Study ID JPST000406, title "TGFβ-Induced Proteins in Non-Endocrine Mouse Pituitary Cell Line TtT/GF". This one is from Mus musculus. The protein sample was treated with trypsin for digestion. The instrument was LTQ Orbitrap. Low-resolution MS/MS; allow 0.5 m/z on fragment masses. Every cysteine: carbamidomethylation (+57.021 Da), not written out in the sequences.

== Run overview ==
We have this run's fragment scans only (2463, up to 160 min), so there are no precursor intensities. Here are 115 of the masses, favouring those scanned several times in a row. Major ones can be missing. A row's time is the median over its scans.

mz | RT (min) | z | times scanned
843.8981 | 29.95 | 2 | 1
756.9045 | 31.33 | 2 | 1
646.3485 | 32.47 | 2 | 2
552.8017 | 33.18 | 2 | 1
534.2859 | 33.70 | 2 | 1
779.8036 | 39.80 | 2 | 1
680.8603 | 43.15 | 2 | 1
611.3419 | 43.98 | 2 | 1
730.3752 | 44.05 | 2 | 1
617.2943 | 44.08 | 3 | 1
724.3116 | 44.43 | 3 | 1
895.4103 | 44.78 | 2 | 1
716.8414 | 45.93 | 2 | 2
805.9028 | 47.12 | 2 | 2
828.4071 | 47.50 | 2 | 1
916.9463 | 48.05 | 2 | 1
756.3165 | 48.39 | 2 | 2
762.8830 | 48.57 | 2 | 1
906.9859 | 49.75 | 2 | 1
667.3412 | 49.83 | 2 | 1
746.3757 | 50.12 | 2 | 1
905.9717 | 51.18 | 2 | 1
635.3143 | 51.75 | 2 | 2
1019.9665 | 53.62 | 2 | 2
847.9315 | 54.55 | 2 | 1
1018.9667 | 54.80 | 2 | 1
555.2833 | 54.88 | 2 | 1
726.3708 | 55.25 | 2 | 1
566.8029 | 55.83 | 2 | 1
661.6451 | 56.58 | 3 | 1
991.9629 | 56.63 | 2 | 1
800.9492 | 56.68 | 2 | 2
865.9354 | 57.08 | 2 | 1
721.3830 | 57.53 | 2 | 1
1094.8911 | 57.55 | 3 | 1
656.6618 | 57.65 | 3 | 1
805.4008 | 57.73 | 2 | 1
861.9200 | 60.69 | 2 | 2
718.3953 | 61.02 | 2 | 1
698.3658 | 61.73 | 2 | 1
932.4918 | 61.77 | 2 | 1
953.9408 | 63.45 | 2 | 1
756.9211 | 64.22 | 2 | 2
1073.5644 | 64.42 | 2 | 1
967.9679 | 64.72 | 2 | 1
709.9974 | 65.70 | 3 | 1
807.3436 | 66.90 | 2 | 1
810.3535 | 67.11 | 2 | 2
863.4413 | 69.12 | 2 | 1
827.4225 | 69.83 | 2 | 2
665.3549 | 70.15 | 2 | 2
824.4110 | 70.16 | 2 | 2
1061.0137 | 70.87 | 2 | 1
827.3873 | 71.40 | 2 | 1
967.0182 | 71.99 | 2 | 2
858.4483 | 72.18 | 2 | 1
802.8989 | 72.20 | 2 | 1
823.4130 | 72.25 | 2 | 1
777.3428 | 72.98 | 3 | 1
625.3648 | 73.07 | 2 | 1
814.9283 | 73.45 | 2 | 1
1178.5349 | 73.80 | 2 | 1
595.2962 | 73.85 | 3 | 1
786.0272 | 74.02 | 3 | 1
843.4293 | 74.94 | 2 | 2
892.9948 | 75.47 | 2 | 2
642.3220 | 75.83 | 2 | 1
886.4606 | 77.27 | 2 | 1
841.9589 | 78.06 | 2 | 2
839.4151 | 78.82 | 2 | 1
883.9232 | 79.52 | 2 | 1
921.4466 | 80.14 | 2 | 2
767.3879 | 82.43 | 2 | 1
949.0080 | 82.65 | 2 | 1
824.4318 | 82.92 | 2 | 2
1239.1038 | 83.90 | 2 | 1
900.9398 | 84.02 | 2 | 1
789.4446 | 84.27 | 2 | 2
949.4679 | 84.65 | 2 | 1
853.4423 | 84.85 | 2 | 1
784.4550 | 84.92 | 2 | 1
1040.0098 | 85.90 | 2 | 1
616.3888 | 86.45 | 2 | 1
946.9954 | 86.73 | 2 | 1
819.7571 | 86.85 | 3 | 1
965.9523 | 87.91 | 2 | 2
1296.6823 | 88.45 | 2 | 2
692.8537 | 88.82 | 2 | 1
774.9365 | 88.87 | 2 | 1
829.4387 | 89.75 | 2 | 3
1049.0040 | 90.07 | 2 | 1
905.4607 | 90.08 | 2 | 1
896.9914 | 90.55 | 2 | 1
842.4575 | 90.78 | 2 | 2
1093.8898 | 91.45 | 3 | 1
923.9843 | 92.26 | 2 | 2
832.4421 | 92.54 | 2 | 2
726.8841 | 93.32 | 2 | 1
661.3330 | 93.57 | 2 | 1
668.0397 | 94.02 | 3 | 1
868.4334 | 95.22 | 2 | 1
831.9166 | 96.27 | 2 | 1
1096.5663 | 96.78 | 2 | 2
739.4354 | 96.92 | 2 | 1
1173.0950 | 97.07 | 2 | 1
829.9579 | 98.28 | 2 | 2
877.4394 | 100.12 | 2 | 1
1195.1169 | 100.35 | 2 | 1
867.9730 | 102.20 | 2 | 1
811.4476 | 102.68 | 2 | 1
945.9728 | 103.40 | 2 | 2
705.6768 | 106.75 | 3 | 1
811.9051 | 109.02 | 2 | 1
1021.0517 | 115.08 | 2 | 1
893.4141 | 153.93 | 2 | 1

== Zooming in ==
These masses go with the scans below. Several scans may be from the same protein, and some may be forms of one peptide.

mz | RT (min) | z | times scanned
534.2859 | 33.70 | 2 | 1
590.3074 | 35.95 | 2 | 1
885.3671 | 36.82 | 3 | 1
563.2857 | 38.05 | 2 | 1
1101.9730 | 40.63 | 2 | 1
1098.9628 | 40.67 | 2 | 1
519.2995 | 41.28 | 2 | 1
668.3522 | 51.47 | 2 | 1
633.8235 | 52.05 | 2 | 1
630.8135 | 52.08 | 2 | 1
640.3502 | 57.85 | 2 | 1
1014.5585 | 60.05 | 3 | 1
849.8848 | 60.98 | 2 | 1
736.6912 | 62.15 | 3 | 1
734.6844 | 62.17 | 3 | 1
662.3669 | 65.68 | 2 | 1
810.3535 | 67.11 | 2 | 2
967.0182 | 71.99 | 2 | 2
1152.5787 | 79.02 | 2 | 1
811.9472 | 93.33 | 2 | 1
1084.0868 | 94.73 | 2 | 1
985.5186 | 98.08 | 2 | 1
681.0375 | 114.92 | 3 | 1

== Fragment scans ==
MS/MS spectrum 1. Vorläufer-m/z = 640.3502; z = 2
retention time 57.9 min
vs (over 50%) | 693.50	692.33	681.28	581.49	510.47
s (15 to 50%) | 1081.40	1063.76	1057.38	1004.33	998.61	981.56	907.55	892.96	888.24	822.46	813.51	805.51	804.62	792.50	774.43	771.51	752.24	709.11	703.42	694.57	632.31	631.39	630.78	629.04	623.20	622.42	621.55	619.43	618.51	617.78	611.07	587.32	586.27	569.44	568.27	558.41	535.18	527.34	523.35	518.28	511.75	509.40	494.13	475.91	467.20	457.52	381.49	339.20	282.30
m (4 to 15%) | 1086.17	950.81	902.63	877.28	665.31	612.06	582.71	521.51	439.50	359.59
Candidate sequences: {"ESLQQLAEVTR[Label:13C(6)]": "99%"}
Explained peaks:
y2 282.30
y3 381.49
y4 510.47
y5 581.49
y6 694.57
y7 822.46
y8 950.81
y8^2 475.91
y9 1063.76
b5 586.27
b9 998.61
y7-18 804.62
b9-17 981.56
p-18^2 631.39

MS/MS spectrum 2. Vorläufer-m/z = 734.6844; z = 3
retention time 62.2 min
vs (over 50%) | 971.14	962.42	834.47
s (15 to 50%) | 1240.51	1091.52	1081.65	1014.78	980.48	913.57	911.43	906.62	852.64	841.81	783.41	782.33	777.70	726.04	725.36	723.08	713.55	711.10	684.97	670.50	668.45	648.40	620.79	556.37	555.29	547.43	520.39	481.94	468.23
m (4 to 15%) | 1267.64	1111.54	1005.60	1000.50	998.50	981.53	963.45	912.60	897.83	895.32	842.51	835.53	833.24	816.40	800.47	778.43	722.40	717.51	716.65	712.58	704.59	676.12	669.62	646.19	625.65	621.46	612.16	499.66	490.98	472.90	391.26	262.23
Candidate sequences: {"HYQQLLQSLEQGEQEESR": "99%"}
Explained peaks:
y2 262.23
y3 391.26
y4 520.39
y5 648.40
y7 834.47
y8 962.42
y8^2 481.94
y9 1091.52
b5 670.50
b6 783.41
b7 911.43
b8 998.50
b9 1111.54
b10 1240.51
b10^2 620.79
b11^2 684.97
b12^2 713.55
b15^2 906.62
b16^2 971.14
b17^2 1014.78
y7-18 816.40
b8-18 980.48
b9-18^2 547.43
b11-18^2 676.12
b12-18^2 704.59
b17-18^2 1005.60
y6 or b13^2 777.70
y7+i 835.53
b7+i 912.60
y8+i 963.45

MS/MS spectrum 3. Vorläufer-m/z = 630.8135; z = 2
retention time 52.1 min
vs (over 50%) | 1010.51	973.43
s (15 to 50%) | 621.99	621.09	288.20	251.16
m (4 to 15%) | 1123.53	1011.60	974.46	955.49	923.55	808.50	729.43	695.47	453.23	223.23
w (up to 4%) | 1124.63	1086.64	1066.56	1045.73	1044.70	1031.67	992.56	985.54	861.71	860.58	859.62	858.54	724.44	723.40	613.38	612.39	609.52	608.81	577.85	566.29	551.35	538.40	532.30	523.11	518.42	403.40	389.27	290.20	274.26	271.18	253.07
Candidate sequences: {"HISDLYEDLR": "99%"}
Explained peaks:
y2 288.20
y4 532.30
y5 695.47
y6 808.50
y7 923.55
y8 1010.51
y9 1123.53
b2 251.16
b4 453.23
b5 566.29
b6 729.43
b7 858.54
b8 973.43
y2-17 271.18
b8-18 955.49
a2 223.23
b7+i 859.62
b8+i 974.46
y8+i 1011.60
y9+i 1124.63

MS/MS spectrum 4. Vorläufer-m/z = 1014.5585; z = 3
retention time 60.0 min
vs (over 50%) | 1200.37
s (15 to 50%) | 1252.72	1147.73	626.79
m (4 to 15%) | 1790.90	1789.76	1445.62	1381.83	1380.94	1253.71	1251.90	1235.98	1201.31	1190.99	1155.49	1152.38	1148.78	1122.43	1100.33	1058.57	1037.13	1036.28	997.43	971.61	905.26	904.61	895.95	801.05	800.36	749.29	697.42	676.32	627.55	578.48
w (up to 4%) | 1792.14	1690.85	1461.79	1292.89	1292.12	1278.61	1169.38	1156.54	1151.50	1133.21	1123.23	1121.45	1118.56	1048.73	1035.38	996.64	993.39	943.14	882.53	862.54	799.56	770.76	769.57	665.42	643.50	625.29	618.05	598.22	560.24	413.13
Candidate sequences: {"LTDELAPPK[Label:13C(6)]PPLPEGEVPPPR[Label:13C(6)]PPPPEEK[Label:13C(6)]": "99%"}
Explained peaks:
y7 799.56
y9 1058.57
y10 1155.49
y10^2 578.48
y11 1252.72
y12^2 676.32
y14^2 769.57
y16^2 882.53
y19^2 1036.28
y22^2 1200.37
y23^2 1235.98
y24^2 1292.12
b6 643.50
b9 971.61
b12 1278.61
b16 1690.85
b17 1789.76
b26^2 1380.94
b6-18 625.29
b11-18 1147.73
y11^2 or y17^3 626.79
b11-18+i 1148.78
y10+i 1156.54
y11+i 1253.71
b17+i 1790.90

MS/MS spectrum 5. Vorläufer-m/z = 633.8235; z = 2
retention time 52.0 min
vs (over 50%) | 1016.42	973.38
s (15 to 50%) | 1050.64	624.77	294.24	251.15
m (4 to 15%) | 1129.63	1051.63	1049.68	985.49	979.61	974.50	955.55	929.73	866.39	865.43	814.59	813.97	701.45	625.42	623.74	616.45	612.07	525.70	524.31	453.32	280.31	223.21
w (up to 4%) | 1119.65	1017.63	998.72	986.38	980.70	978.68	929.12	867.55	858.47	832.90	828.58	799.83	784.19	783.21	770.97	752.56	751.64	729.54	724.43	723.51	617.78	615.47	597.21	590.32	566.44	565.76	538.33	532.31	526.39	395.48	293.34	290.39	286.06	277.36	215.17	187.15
Relative to scan 3, the neutral mass is about 6.02 Da heavier. The peaks in common include that scan's b2, b4, b5, b6, b7 and b8. Moved by the same mass: that scan's y2 to 294.24, y4 to 538.33, y6 to 814.59, y8 to 1016.42, y9 to 1129.63.
Candidate sequences: {"HISDLYEDLR[Label:13C(6)]": "99%"}
Explained peaks:
y2 294.24
y4 538.33
y6 814.59
y8 1016.42
y9 1129.63
b2 251.15
b4 453.32
b5 566.44
b6 729.54
b7 858.47
b8 973.38
b8-18 955.55
a2 223.21
p-18^2 624.77
b8+i 974.50

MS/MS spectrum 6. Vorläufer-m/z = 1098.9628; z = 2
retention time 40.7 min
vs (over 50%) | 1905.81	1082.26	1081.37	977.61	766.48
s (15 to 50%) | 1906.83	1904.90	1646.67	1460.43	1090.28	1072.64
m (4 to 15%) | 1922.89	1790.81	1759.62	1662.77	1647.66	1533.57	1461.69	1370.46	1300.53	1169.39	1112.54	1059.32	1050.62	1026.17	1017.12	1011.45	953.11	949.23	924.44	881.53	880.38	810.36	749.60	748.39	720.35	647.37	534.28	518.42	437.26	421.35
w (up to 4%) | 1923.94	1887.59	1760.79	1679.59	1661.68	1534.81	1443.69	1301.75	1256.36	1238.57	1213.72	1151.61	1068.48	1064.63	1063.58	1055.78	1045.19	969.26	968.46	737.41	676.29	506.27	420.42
Candidate sequences: {"QDGHLWCSTTSNYEQDQK": "99%"}
Explained peaks:
y4 518.42
y5 647.37
y6 810.36
y7 924.44
y8 1011.45
y9 1112.54
y11 1300.53
y12 1460.43
y13 1646.67
y14 1759.62
y16^2 977.61
b6 737.41
b14 1679.59
b16 1922.89
y12-17 1443.69
y16-18^2 968.46
b5-17 534.28
b6-17 720.35
b7-17 880.38
b9-17 1068.48
b10-17 1169.39
b12-17 1370.46
b13-17 1533.57
b14-18 1661.68
b14-17 1662.77
b15-17 1790.81
b16-17 1905.81
y17-18^2 or b17^2 1026.17
p-18^2 1090.28
b7-17+i 881.53
y13+i 1647.66
y14+i 1760.79
b16-17+i 1906.83
b16+i 1923.94

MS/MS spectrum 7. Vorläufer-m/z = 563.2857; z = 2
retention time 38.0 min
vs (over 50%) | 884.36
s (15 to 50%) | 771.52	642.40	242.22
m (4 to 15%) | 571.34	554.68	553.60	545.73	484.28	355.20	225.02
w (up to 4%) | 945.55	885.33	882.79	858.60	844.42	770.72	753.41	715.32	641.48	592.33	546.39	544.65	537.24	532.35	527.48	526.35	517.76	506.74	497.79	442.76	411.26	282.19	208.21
Candidate sequences: {"LQLEACETR[Label:13C(6)]": "99%"}
Explained peaks:
y2 282.19
y3 411.26
y4 571.34
y5 642.40
y6 771.52
y7 884.36
y8^2 506.74
b2 242.22
b3 355.20
b4 484.28
b7 844.42
y8-18^2 497.79
b2-17 225.02
y7+i 885.33

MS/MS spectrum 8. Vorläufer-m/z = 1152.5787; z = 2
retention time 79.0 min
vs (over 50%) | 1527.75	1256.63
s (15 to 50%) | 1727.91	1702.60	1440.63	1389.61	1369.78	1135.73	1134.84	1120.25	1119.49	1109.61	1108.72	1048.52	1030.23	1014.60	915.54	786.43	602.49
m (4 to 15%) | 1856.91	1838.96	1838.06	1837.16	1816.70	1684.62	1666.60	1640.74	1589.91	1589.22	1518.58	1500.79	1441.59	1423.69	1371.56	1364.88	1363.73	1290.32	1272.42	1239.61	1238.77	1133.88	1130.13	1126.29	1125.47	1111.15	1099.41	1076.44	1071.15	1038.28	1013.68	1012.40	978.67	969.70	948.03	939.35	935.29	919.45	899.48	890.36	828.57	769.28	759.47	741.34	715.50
Candidate sequences: {"TCSVESLSAINQVEALNNLNK": "99%"}
Explained peaks:
y5 602.49
y6 715.50
y7 786.43
y8 915.54
y9 1014.60
y11 1256.63
y12 1369.78
y13 1440.63
y14 1527.75
y15 1640.74
y16 1727.91
y17 1856.91
y18^2 978.67
b9 935.29
b10 1048.52
b13 1389.61
b14 1518.58
b15 1589.91
b16 1702.60
b17 1816.70
y7-17 769.28
y10-17 1125.47
y11-18 1238.77
y11-17 1239.61
y13-17 1423.69
y18-18^2 969.70
b7-18 759.47
b12-18 1272.42
b13-18 1371.56
b14-18 1500.79
b16-18 1684.62
y10-17+i 1126.29
y13+i 1441.59

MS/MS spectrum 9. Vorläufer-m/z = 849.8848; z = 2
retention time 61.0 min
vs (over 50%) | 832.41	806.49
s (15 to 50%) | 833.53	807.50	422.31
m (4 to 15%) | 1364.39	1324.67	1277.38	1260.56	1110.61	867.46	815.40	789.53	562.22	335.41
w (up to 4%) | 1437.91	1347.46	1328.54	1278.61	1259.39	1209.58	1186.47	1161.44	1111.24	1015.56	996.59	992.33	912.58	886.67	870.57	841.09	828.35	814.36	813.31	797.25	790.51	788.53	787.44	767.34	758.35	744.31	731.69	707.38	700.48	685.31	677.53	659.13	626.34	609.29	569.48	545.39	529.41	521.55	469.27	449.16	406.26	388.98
Candidate sequences: {"TCIDVNECWVSPGR[Label:13C(6)]": "99%"}
Explained peaks:
y3 335.41
y4 422.31
y5 521.55
y6 707.38
y7 867.46
y8 996.59
y9 1110.61
y11 1324.67
b7 832.41
b10 1277.38
b11 1364.39
b7-18 814.36
b7-17 815.40
b10-18 1259.39
b10-17 1260.56
b7+i 833.53

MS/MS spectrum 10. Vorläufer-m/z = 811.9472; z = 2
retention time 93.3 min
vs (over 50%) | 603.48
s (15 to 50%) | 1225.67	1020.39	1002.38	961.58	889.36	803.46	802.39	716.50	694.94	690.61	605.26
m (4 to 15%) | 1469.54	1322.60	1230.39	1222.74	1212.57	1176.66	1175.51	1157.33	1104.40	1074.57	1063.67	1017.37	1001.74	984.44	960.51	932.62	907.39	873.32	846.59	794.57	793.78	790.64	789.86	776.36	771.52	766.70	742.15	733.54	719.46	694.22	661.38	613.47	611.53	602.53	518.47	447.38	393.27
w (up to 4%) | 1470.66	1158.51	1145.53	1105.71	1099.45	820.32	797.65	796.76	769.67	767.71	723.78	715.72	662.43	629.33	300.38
Candidate sequences: {"FVSILMESIPLPDR[Label:13C(6)]": "99%"}
Explained peaks:
y3 393.27
y5 603.48
y6 716.50
y8 932.62
y9 1063.67
y10 1176.66
b4 447.38
b7 820.32
b8 907.39
b9 1020.39
b7-18 802.39
b8-18 889.36
b9-18 1002.38
b11-18 1212.57

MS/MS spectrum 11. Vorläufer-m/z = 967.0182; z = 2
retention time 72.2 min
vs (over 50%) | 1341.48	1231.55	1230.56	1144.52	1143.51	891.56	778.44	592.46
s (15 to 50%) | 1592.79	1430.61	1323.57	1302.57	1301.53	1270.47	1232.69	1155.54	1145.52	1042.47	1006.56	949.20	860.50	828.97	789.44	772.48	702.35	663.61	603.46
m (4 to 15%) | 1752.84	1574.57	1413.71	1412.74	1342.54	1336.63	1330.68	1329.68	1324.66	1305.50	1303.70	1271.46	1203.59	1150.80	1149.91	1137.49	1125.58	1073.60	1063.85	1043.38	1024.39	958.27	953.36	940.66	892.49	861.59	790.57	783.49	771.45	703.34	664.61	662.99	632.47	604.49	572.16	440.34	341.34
Candidate sequences: {"SSPVIIDASTAIDAPSNLR[Label:13C(6)]": "90%"}
Explained peaks:
y5 592.46
y6 663.61
y7 778.44
y8 891.56
y13 1336.63
b8 783.49
b11 1042.47
b12 1155.54
b13 1270.47
b14 1341.48
b18 1752.84
y12-18 1203.59
b10-18 953.36
b11-18 1024.39
b12-18 1137.49
b14-18 1323.57
p-18^2 958.27
y6+i 664.61
y8+i 892.49
b11+i 1043.38
b13+i 1271.46
b14-18+i 1324.66
b14+i 1342.54

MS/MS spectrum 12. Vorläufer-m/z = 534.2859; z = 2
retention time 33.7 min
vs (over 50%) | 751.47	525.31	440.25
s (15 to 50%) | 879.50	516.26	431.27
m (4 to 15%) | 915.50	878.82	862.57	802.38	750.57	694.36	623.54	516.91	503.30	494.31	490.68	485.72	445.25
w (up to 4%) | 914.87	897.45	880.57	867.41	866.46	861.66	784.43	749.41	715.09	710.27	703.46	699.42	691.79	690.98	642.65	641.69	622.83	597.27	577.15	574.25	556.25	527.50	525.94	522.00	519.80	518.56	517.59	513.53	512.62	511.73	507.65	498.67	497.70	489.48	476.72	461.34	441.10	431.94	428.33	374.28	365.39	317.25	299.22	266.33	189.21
Candidate sequences: {"STQGAEEVLK[Label:13C(6)]": "99%"}
Explained peaks:
y2 266.33
y4 494.31
y5 623.54
y6 694.36
y7 751.47
y8 879.50
y8^2 440.25
b2 189.21
b4 374.28
b5 445.25
b8 802.38
b9 915.50
y8-17 862.57
y8-18^2 431.27
b3-18 299.22
b5-17 428.33
b9-18 897.45
p-18^2 525.31
y8+i 880.57

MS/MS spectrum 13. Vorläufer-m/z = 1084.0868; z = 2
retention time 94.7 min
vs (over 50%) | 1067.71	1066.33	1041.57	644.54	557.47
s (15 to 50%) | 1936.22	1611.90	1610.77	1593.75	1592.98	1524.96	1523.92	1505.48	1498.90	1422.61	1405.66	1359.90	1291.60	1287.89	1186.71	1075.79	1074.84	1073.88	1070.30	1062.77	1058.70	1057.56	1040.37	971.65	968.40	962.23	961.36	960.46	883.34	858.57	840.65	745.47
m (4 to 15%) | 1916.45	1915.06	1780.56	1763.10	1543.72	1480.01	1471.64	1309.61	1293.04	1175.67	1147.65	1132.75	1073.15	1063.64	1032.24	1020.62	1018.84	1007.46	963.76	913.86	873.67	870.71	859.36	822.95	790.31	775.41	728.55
Candidate sequences: {"NLQVALEQAQTILTSPEVGR": "90%"}
Explained peaks:
y5 557.47
y6 644.54
y7 745.47
y8 858.57
y9 971.65
b12 1309.61
b14 1523.92
b15 1610.77
b18 1936.22
b15-18 1592.98
b14+i 1524.96
b15+i 1611.90

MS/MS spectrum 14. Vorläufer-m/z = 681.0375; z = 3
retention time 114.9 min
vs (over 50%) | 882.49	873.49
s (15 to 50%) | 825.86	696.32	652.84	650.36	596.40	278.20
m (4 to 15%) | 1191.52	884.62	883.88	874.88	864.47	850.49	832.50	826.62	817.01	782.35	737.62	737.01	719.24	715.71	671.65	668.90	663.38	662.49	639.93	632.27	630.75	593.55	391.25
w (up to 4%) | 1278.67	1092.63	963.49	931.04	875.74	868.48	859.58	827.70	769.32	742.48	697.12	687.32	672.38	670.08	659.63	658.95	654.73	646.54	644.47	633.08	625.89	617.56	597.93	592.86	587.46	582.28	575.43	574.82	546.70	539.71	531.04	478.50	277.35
Candidate sequences: {"DGHNLISLLEVLSGDSLPR[Label:13C(6)]": "99%"}
Explained peaks:
y2 278.20
y3 391.25
y4 478.50
y10^2 539.71
b10 1092.63
b15^2 782.35
b16^2 825.86
b17^2 882.49
b18^2 931.04
b14-18^2 715.71
b17-18^2 873.49
y11^2 or b11^2 596.40
y6 or b6 650.36
y12^2 or b12^2 652.84
y13^2 or b13^2 696.32
y7 or b7 737.62
y8 or b8 850.49

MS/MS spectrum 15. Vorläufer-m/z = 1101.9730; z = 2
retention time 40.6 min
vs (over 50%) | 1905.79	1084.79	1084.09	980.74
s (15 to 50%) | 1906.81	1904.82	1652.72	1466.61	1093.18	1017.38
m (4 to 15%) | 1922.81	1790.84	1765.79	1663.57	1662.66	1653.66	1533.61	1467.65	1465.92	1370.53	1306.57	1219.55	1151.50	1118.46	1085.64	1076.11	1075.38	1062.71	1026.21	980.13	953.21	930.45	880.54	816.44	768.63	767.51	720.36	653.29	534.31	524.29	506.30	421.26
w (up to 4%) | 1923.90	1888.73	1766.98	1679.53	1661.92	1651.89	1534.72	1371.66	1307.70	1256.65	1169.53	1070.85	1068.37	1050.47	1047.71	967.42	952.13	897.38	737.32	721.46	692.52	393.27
Compared with scan 6, the neutral mass is about 6.02 Da heavier. The peaks in common include that scan's b6, b14 and b16. Shifted by that mass: that scan's y4 to 524.29, y5 to 653.29, y6 to 816.44, y7 to 930.45, y8 to 1017.38.
Candidate sequences: {"QDGHLWCSTTSNYEQDQK[Label:13C(6)]": "99%"}
Explained peaks:
y4 524.29
y5 653.29
y6 816.44
y7 930.45
y8 1017.38
y9 1118.46
y10 1219.55
y11 1306.57
y12 1466.61
y13 1652.72
y14 1765.79
y15^2 952.13
y16^2 980.74
b6 737.32
b7 897.38
b14 1679.53
b16 1922.81
y4-18 506.30
b4-17 421.26
b5-17 534.31
b6-17 720.36
b7-17 880.54
b8-17 967.42
b9-17 1068.37
b10-17 1169.53
b11-17 1256.65
b12-17 1370.53
b13-17 1533.61
b14-17 1662.66
b15-17 1790.84
b16-18 1904.82
b16-17 1905.79
p-18^2 1093.18
b6-17+i 721.46
y11+i 1307.70
b12-17+i 1371.66
y12+i 1467.65
b13-17+i 1534.72
y13+i 1653.66
b14-17+i 1663.57
y14+i 1766.98
b16-17+i 1906.81
b16+i 1923.90

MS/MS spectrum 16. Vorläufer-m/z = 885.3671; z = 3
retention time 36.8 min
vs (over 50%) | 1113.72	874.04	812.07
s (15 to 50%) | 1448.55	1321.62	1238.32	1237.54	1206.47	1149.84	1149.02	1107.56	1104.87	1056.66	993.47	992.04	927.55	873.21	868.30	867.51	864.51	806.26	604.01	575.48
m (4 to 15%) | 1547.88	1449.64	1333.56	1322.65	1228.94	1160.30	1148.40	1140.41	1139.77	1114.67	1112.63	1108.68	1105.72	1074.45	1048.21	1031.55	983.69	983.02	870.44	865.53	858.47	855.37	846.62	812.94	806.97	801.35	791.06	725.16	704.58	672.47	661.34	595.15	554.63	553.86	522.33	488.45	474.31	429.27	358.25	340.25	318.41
Candidate sequences: {"GYHANEEGSECVDVNECETGVHR[Label:13C(6)]": "99%"}
Explained peaks:
y2 318.41
y4 474.31
y5 575.48
y7 864.51
y8 993.47
y9 1107.56
y10^2 604.01
y11 1321.62
y11^2 661.34
y13^2 791.06
y14^2 855.37
y16^2 927.55
y17^2 992.04
y18^2 1056.66
y19^2 1113.72
y20^2 1149.02
y21^3 812.07
b3 358.25
b4 429.27
b7 801.35
b8 858.47
b10 1074.45
b12 1333.56
b13 1448.55
b13^2 725.16
b22^2 1237.54
y17-18^2 983.02
b3-18 340.25
b18-18^2 1031.55
y10 or a11 1206.47
y7+i 865.53
y9+i 1108.68
y11+i 1322.65
b13+i 1449.64

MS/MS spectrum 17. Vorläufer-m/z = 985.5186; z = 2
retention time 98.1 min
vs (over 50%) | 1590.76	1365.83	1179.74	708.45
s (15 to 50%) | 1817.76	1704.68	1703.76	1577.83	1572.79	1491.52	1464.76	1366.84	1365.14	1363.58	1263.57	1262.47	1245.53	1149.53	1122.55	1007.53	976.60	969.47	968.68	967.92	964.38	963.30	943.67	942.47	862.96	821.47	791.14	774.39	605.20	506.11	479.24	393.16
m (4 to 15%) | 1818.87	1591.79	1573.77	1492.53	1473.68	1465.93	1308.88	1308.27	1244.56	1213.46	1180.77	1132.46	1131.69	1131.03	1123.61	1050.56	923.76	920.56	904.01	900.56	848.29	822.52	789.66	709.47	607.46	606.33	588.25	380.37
Candidate sequences: {"NMFLVGEGDSVITQVLNK[Label:13C(6)]": "99%"}
Explained peaks:
y3 380.37
y4 479.24
y5 607.46
y6 708.45
y7 821.47
y8 920.56
y9 1007.53
y10 1122.55
y11 1179.74
y13 1365.83
y14 1464.76
y15 1577.83
y15^2 789.66
y16^2 862.96
b3 393.16
b4 506.11
b5 605.20
b8 848.29
b9 963.30
b11 1149.53
b12 1262.47
b13 1363.58
b14 1491.52
b15 1590.76
b16 1703.76
b17 1817.76
b5-17 588.25
b7-17 774.39
b12-18 1244.56
b12-17 1245.53
b14-18 1473.68
b15-18 1572.79
p-18^2 976.60
b5+i 606.33
y6+i 709.47
y7+i 822.52
y10+i 1123.61
y11+i 1180.77
b12+i 1263.57
y13+i 1366.84
y14+i 1465.93
b14+i 1492.53
b15-18+i 1573.77
b15+i 1591.79
b16+i 1704.68
b17+i 1818.87

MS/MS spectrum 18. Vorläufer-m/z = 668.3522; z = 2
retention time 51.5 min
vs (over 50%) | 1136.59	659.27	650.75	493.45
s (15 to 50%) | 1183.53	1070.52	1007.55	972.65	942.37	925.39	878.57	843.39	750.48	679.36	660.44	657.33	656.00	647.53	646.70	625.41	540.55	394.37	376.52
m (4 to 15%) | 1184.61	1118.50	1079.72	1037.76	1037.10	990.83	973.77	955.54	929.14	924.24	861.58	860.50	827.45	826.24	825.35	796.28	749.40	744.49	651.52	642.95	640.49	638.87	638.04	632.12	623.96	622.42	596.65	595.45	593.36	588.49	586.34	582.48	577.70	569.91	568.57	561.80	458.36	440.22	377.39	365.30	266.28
Candidate sequences: {"AQEEQAWVQLK[Label:13C(6)]": "99%"}
Explained peaks:
y2 266.28
y3 394.37
y4 493.45
y5 679.36
y6 750.48
y7 878.57
y8 1007.55
y9 1136.59
b5 586.34
b6 657.33
b7 843.39
b8 942.37
b9 1070.52
b10 1183.53
y7-18 860.50
y10-18^2 623.96
b4-18 440.22
b7-18 825.35
b8-17 925.39
p-18^2 659.27
b10+i 1184.61

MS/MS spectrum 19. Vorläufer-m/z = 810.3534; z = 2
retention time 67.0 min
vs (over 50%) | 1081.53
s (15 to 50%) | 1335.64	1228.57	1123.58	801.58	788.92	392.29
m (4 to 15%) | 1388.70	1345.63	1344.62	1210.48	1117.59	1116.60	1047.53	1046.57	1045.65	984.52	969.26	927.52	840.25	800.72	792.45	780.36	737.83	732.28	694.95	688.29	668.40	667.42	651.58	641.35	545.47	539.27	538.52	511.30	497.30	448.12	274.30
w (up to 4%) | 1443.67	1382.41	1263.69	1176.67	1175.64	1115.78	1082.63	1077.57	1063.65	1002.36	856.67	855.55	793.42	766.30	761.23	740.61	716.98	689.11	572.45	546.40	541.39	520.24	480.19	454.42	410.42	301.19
Candidate sequences: {"CACFPGFELQGDGR[Label:13C(6)]": "99%"}
Explained peaks:
y4 410.42
y7 780.36
y8 927.52
y9 984.52
y10 1081.53
y10^2 541.39
y11 1228.57
y12 1388.70
y12^2 694.95
b4 539.27
b7 840.25
b8 969.26
b10 1210.48
b12 1382.41
y5-18 520.24
y10-18 1063.65
a4 511.30
b3 or y4-18 392.29
p-18^2 801.58

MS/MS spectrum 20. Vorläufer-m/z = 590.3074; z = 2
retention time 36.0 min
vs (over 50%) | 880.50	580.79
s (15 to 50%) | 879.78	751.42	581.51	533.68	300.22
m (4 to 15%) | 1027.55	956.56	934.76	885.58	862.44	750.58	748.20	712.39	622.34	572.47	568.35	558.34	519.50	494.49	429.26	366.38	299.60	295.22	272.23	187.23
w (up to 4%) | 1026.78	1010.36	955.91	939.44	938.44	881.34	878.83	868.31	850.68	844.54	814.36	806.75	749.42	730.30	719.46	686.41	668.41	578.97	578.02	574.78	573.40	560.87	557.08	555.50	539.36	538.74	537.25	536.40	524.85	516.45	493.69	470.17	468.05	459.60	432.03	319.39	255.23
Candidate sequences: {"LWEEQQAAAK[Label:13C(6)]": "99%"}
Explained peaks:
y3 295.22
y4 366.38
y5 494.49
y6 622.34
y7 751.42
y8 880.50
y9^2 533.68
b2 300.22
b3 429.26
b4 558.34
b5 686.41
b6 814.36
b7 885.58
b8 956.56
b9 1027.55
y8-18 862.44
b5-18 668.41
b8-18 938.44
b8-17 939.44
a2 272.23
p-18^2 581.51
y8+i 881.34

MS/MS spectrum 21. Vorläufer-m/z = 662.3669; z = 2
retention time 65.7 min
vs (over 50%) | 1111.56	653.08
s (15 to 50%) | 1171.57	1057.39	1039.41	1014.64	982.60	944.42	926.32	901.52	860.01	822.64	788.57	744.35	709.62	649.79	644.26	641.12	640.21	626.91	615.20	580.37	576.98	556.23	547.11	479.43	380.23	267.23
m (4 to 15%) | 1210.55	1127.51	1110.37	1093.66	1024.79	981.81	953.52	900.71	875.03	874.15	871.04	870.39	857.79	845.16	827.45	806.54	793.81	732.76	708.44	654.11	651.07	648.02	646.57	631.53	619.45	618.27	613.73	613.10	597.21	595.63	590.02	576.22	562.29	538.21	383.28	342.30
Candidate sequences: {"LVECLETVLNK[Label:13C(6)]": "99%"}
Explained peaks:
y2 267.23
y3 380.23
y4 479.43
y5 580.37
y6 709.62
y7 822.64
y8 982.60
y9 1111.56
y9^2 556.23
y10 1210.55
b3 342.30
b5 615.20
b6 744.35
b8 944.42
b9 1057.39
b10 1171.57
y5-18 562.29
b7-18 827.45
p-18^2 653.08

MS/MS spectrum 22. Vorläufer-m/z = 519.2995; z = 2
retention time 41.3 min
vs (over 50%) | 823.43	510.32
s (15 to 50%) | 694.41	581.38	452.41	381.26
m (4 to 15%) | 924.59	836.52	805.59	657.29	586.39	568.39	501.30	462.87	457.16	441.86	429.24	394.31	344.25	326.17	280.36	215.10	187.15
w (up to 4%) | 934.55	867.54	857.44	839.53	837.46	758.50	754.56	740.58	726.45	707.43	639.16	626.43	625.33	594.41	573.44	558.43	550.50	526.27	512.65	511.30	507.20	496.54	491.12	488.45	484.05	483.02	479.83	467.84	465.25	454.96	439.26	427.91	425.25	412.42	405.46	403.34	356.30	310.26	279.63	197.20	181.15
Candidate sequences: {"LTELEATVR[Label:13C(6)]": "99%"}
Explained peaks:
y1 181.15
y2 280.36
y3 381.26
y4 452.41
y5 581.38
y6 694.41
y7 823.43
y7^2 412.42
y8 924.59
y8^2 462.87
b2 215.10
b3 344.25
b4 457.16
b5 586.39
b6 657.29
b7 758.50
b8 857.44
y7-18 805.59
b2-18 197.20
b3-18 326.17
b4-18 439.26
b5-18 568.39
b8-18 839.53
a2 187.15
p-18^2 510.32

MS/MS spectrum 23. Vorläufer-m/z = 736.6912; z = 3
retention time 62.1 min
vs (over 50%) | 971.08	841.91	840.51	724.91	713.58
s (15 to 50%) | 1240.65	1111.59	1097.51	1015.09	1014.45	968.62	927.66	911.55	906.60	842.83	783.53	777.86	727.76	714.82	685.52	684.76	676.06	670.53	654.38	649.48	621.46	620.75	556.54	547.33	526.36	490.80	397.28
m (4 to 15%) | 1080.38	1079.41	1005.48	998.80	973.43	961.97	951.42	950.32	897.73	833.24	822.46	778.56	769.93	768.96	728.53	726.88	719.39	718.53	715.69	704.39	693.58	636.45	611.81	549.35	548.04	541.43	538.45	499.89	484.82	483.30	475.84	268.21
Compared with scan 2, the neutral mass is about 6.02 Da heavier. Recurring here: scan 2's b8, b9, b10, b10^2, b11^2, b15^2, b16^2 and b17^2. Moved by the same mass: that scan's y2 to 268.21, y3 to 397.28, y4 to 526.36, y5 to 654.38, y7 to 840.51.
Candidate sequences: {"HYQQLLQSLEQGEQEESR[Label:13C(6)]": "99%"}
Explained peaks:
y2 268.21
y3 397.28
y4 526.36
y5 654.38
y7 840.51
y8 968.62
y8^2 484.82
y9 1097.51
y9^2 549.35
y11^2 649.48
y13^2 769.93
b5 670.53
b7 911.55
b8 998.80
b8^2 499.89
b9 1111.59
b9^2 556.54
b10 1240.65
b10^2 620.75
b11^2 684.76
b13^2 777.86
b14^2 841.91
b15^2 906.60
b16^2 971.08
b17^2 1014.45
y5-18 636.45
y7-18 822.46
b11-18^2 676.06
b13-18^2 768.96
b14-18^2 833.24
b15-18^2 897.73
b16-18^2 961.97
y12-18^2 or b12-18^2 704.39
y12^2 or b12^2 713.58
y6 or b6 783.53

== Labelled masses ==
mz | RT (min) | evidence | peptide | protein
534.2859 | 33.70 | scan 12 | STQGAEEVLK[Label:13C(6)] | Plec
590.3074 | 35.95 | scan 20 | LWEEQQAAAK[Label:13C(6)] | Prkcsh
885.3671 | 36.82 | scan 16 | GYHANEEGSECVDVNECETGVHR[Label:13C(6)] | Fbln2
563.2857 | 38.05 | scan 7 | LQLEACETR[Label:13C(6)] | Plec
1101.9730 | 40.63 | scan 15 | QDGHLWCSTTSNYEQDQK[Label:13C(6)] | Fn1
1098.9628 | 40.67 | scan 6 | QDGHLWCSTTSNYEQDQK | Fn1
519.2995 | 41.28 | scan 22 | LTELEATVR[Label:13C(6)] | Dctn2
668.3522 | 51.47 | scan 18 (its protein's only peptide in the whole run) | AQEEQAWVQLK[Label:13C(6)] | Mrps26 (rests on one peptide)
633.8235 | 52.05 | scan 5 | HISDLYEDLR[Label:13C(6)] | Plec
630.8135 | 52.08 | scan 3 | HISDLYEDLR | Plec
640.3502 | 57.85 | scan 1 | ESLQQLAEVTR[Label:13C(6)] | Prkcsh
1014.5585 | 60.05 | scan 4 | LTDELAPPK[Label:13C(6)]PPLPEGEVPPPR[Label:13C(6)]PPPPEEK[Label:13C(6)] | Vcl
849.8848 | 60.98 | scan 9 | TCIDVNECWVSPGR[Label:13C(6)] | Fbln2
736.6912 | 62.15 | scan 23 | HYQQLLQSLEQGEQEESR[Label:13C(6)] | Plec
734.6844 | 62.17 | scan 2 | HYQQLLQSLEQGEQEESR | Plec
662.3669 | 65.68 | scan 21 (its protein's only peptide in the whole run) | LVECLETVLNK[Label:13C(6)] | Ap2a1 (rests on one peptide)
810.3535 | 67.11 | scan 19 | CACFPGFELQGDGR[Label:13C(6)] | Fbln2
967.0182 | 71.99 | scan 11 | SSPVIIDASTAIDAPSNLR[Label:13C(6)] | Fn1
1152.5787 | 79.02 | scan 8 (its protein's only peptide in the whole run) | TCSVESLSAINQVEALNNLNK | Birc6 (rests on one peptide)
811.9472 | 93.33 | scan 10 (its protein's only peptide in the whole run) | FVSILMESIPLPDR[Label:13C(6)] | Pnp (rests on one peptide)
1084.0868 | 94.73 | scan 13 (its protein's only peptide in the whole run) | NLQVALEQAQTILTSPEVGR | Syne1 (rests on one peptide)
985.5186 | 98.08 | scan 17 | NMFLVGEGDSVITQVLNK[Label:13C(6)] | Psip1
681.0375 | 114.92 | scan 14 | DGHNLISLLEVLSGDSLPR[Label:13C(6)] | Plec

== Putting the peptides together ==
- Scans 1 and 20: 2 peptides of Glucosidase 2 subunit beta (Prkcsh, O08795). These scans cover residues 125-135 and 197-206 of its 521 residues.
- Scans 2, 3, 5, 7, 12, 14 and 23: 5 peptides of Plectin (Plec, Q9QXS1). These scans cover residues 210-238, 1109-1126, 1139-1147 and 1242-1251 of its 4691 residues.
- Scans 6, 11 and 15: 2 peptides of Fibronectin (Fn1, P11276). These scans cover residues 380-397 and 1982-2000 of its 2477 residues.
- Scans 9, 16 and 19: 3 peptides of Fibulin-2 (Fbln2, P37889). These scans cover residues 619-632, 883-905 and 935-948 of its 1221 residues.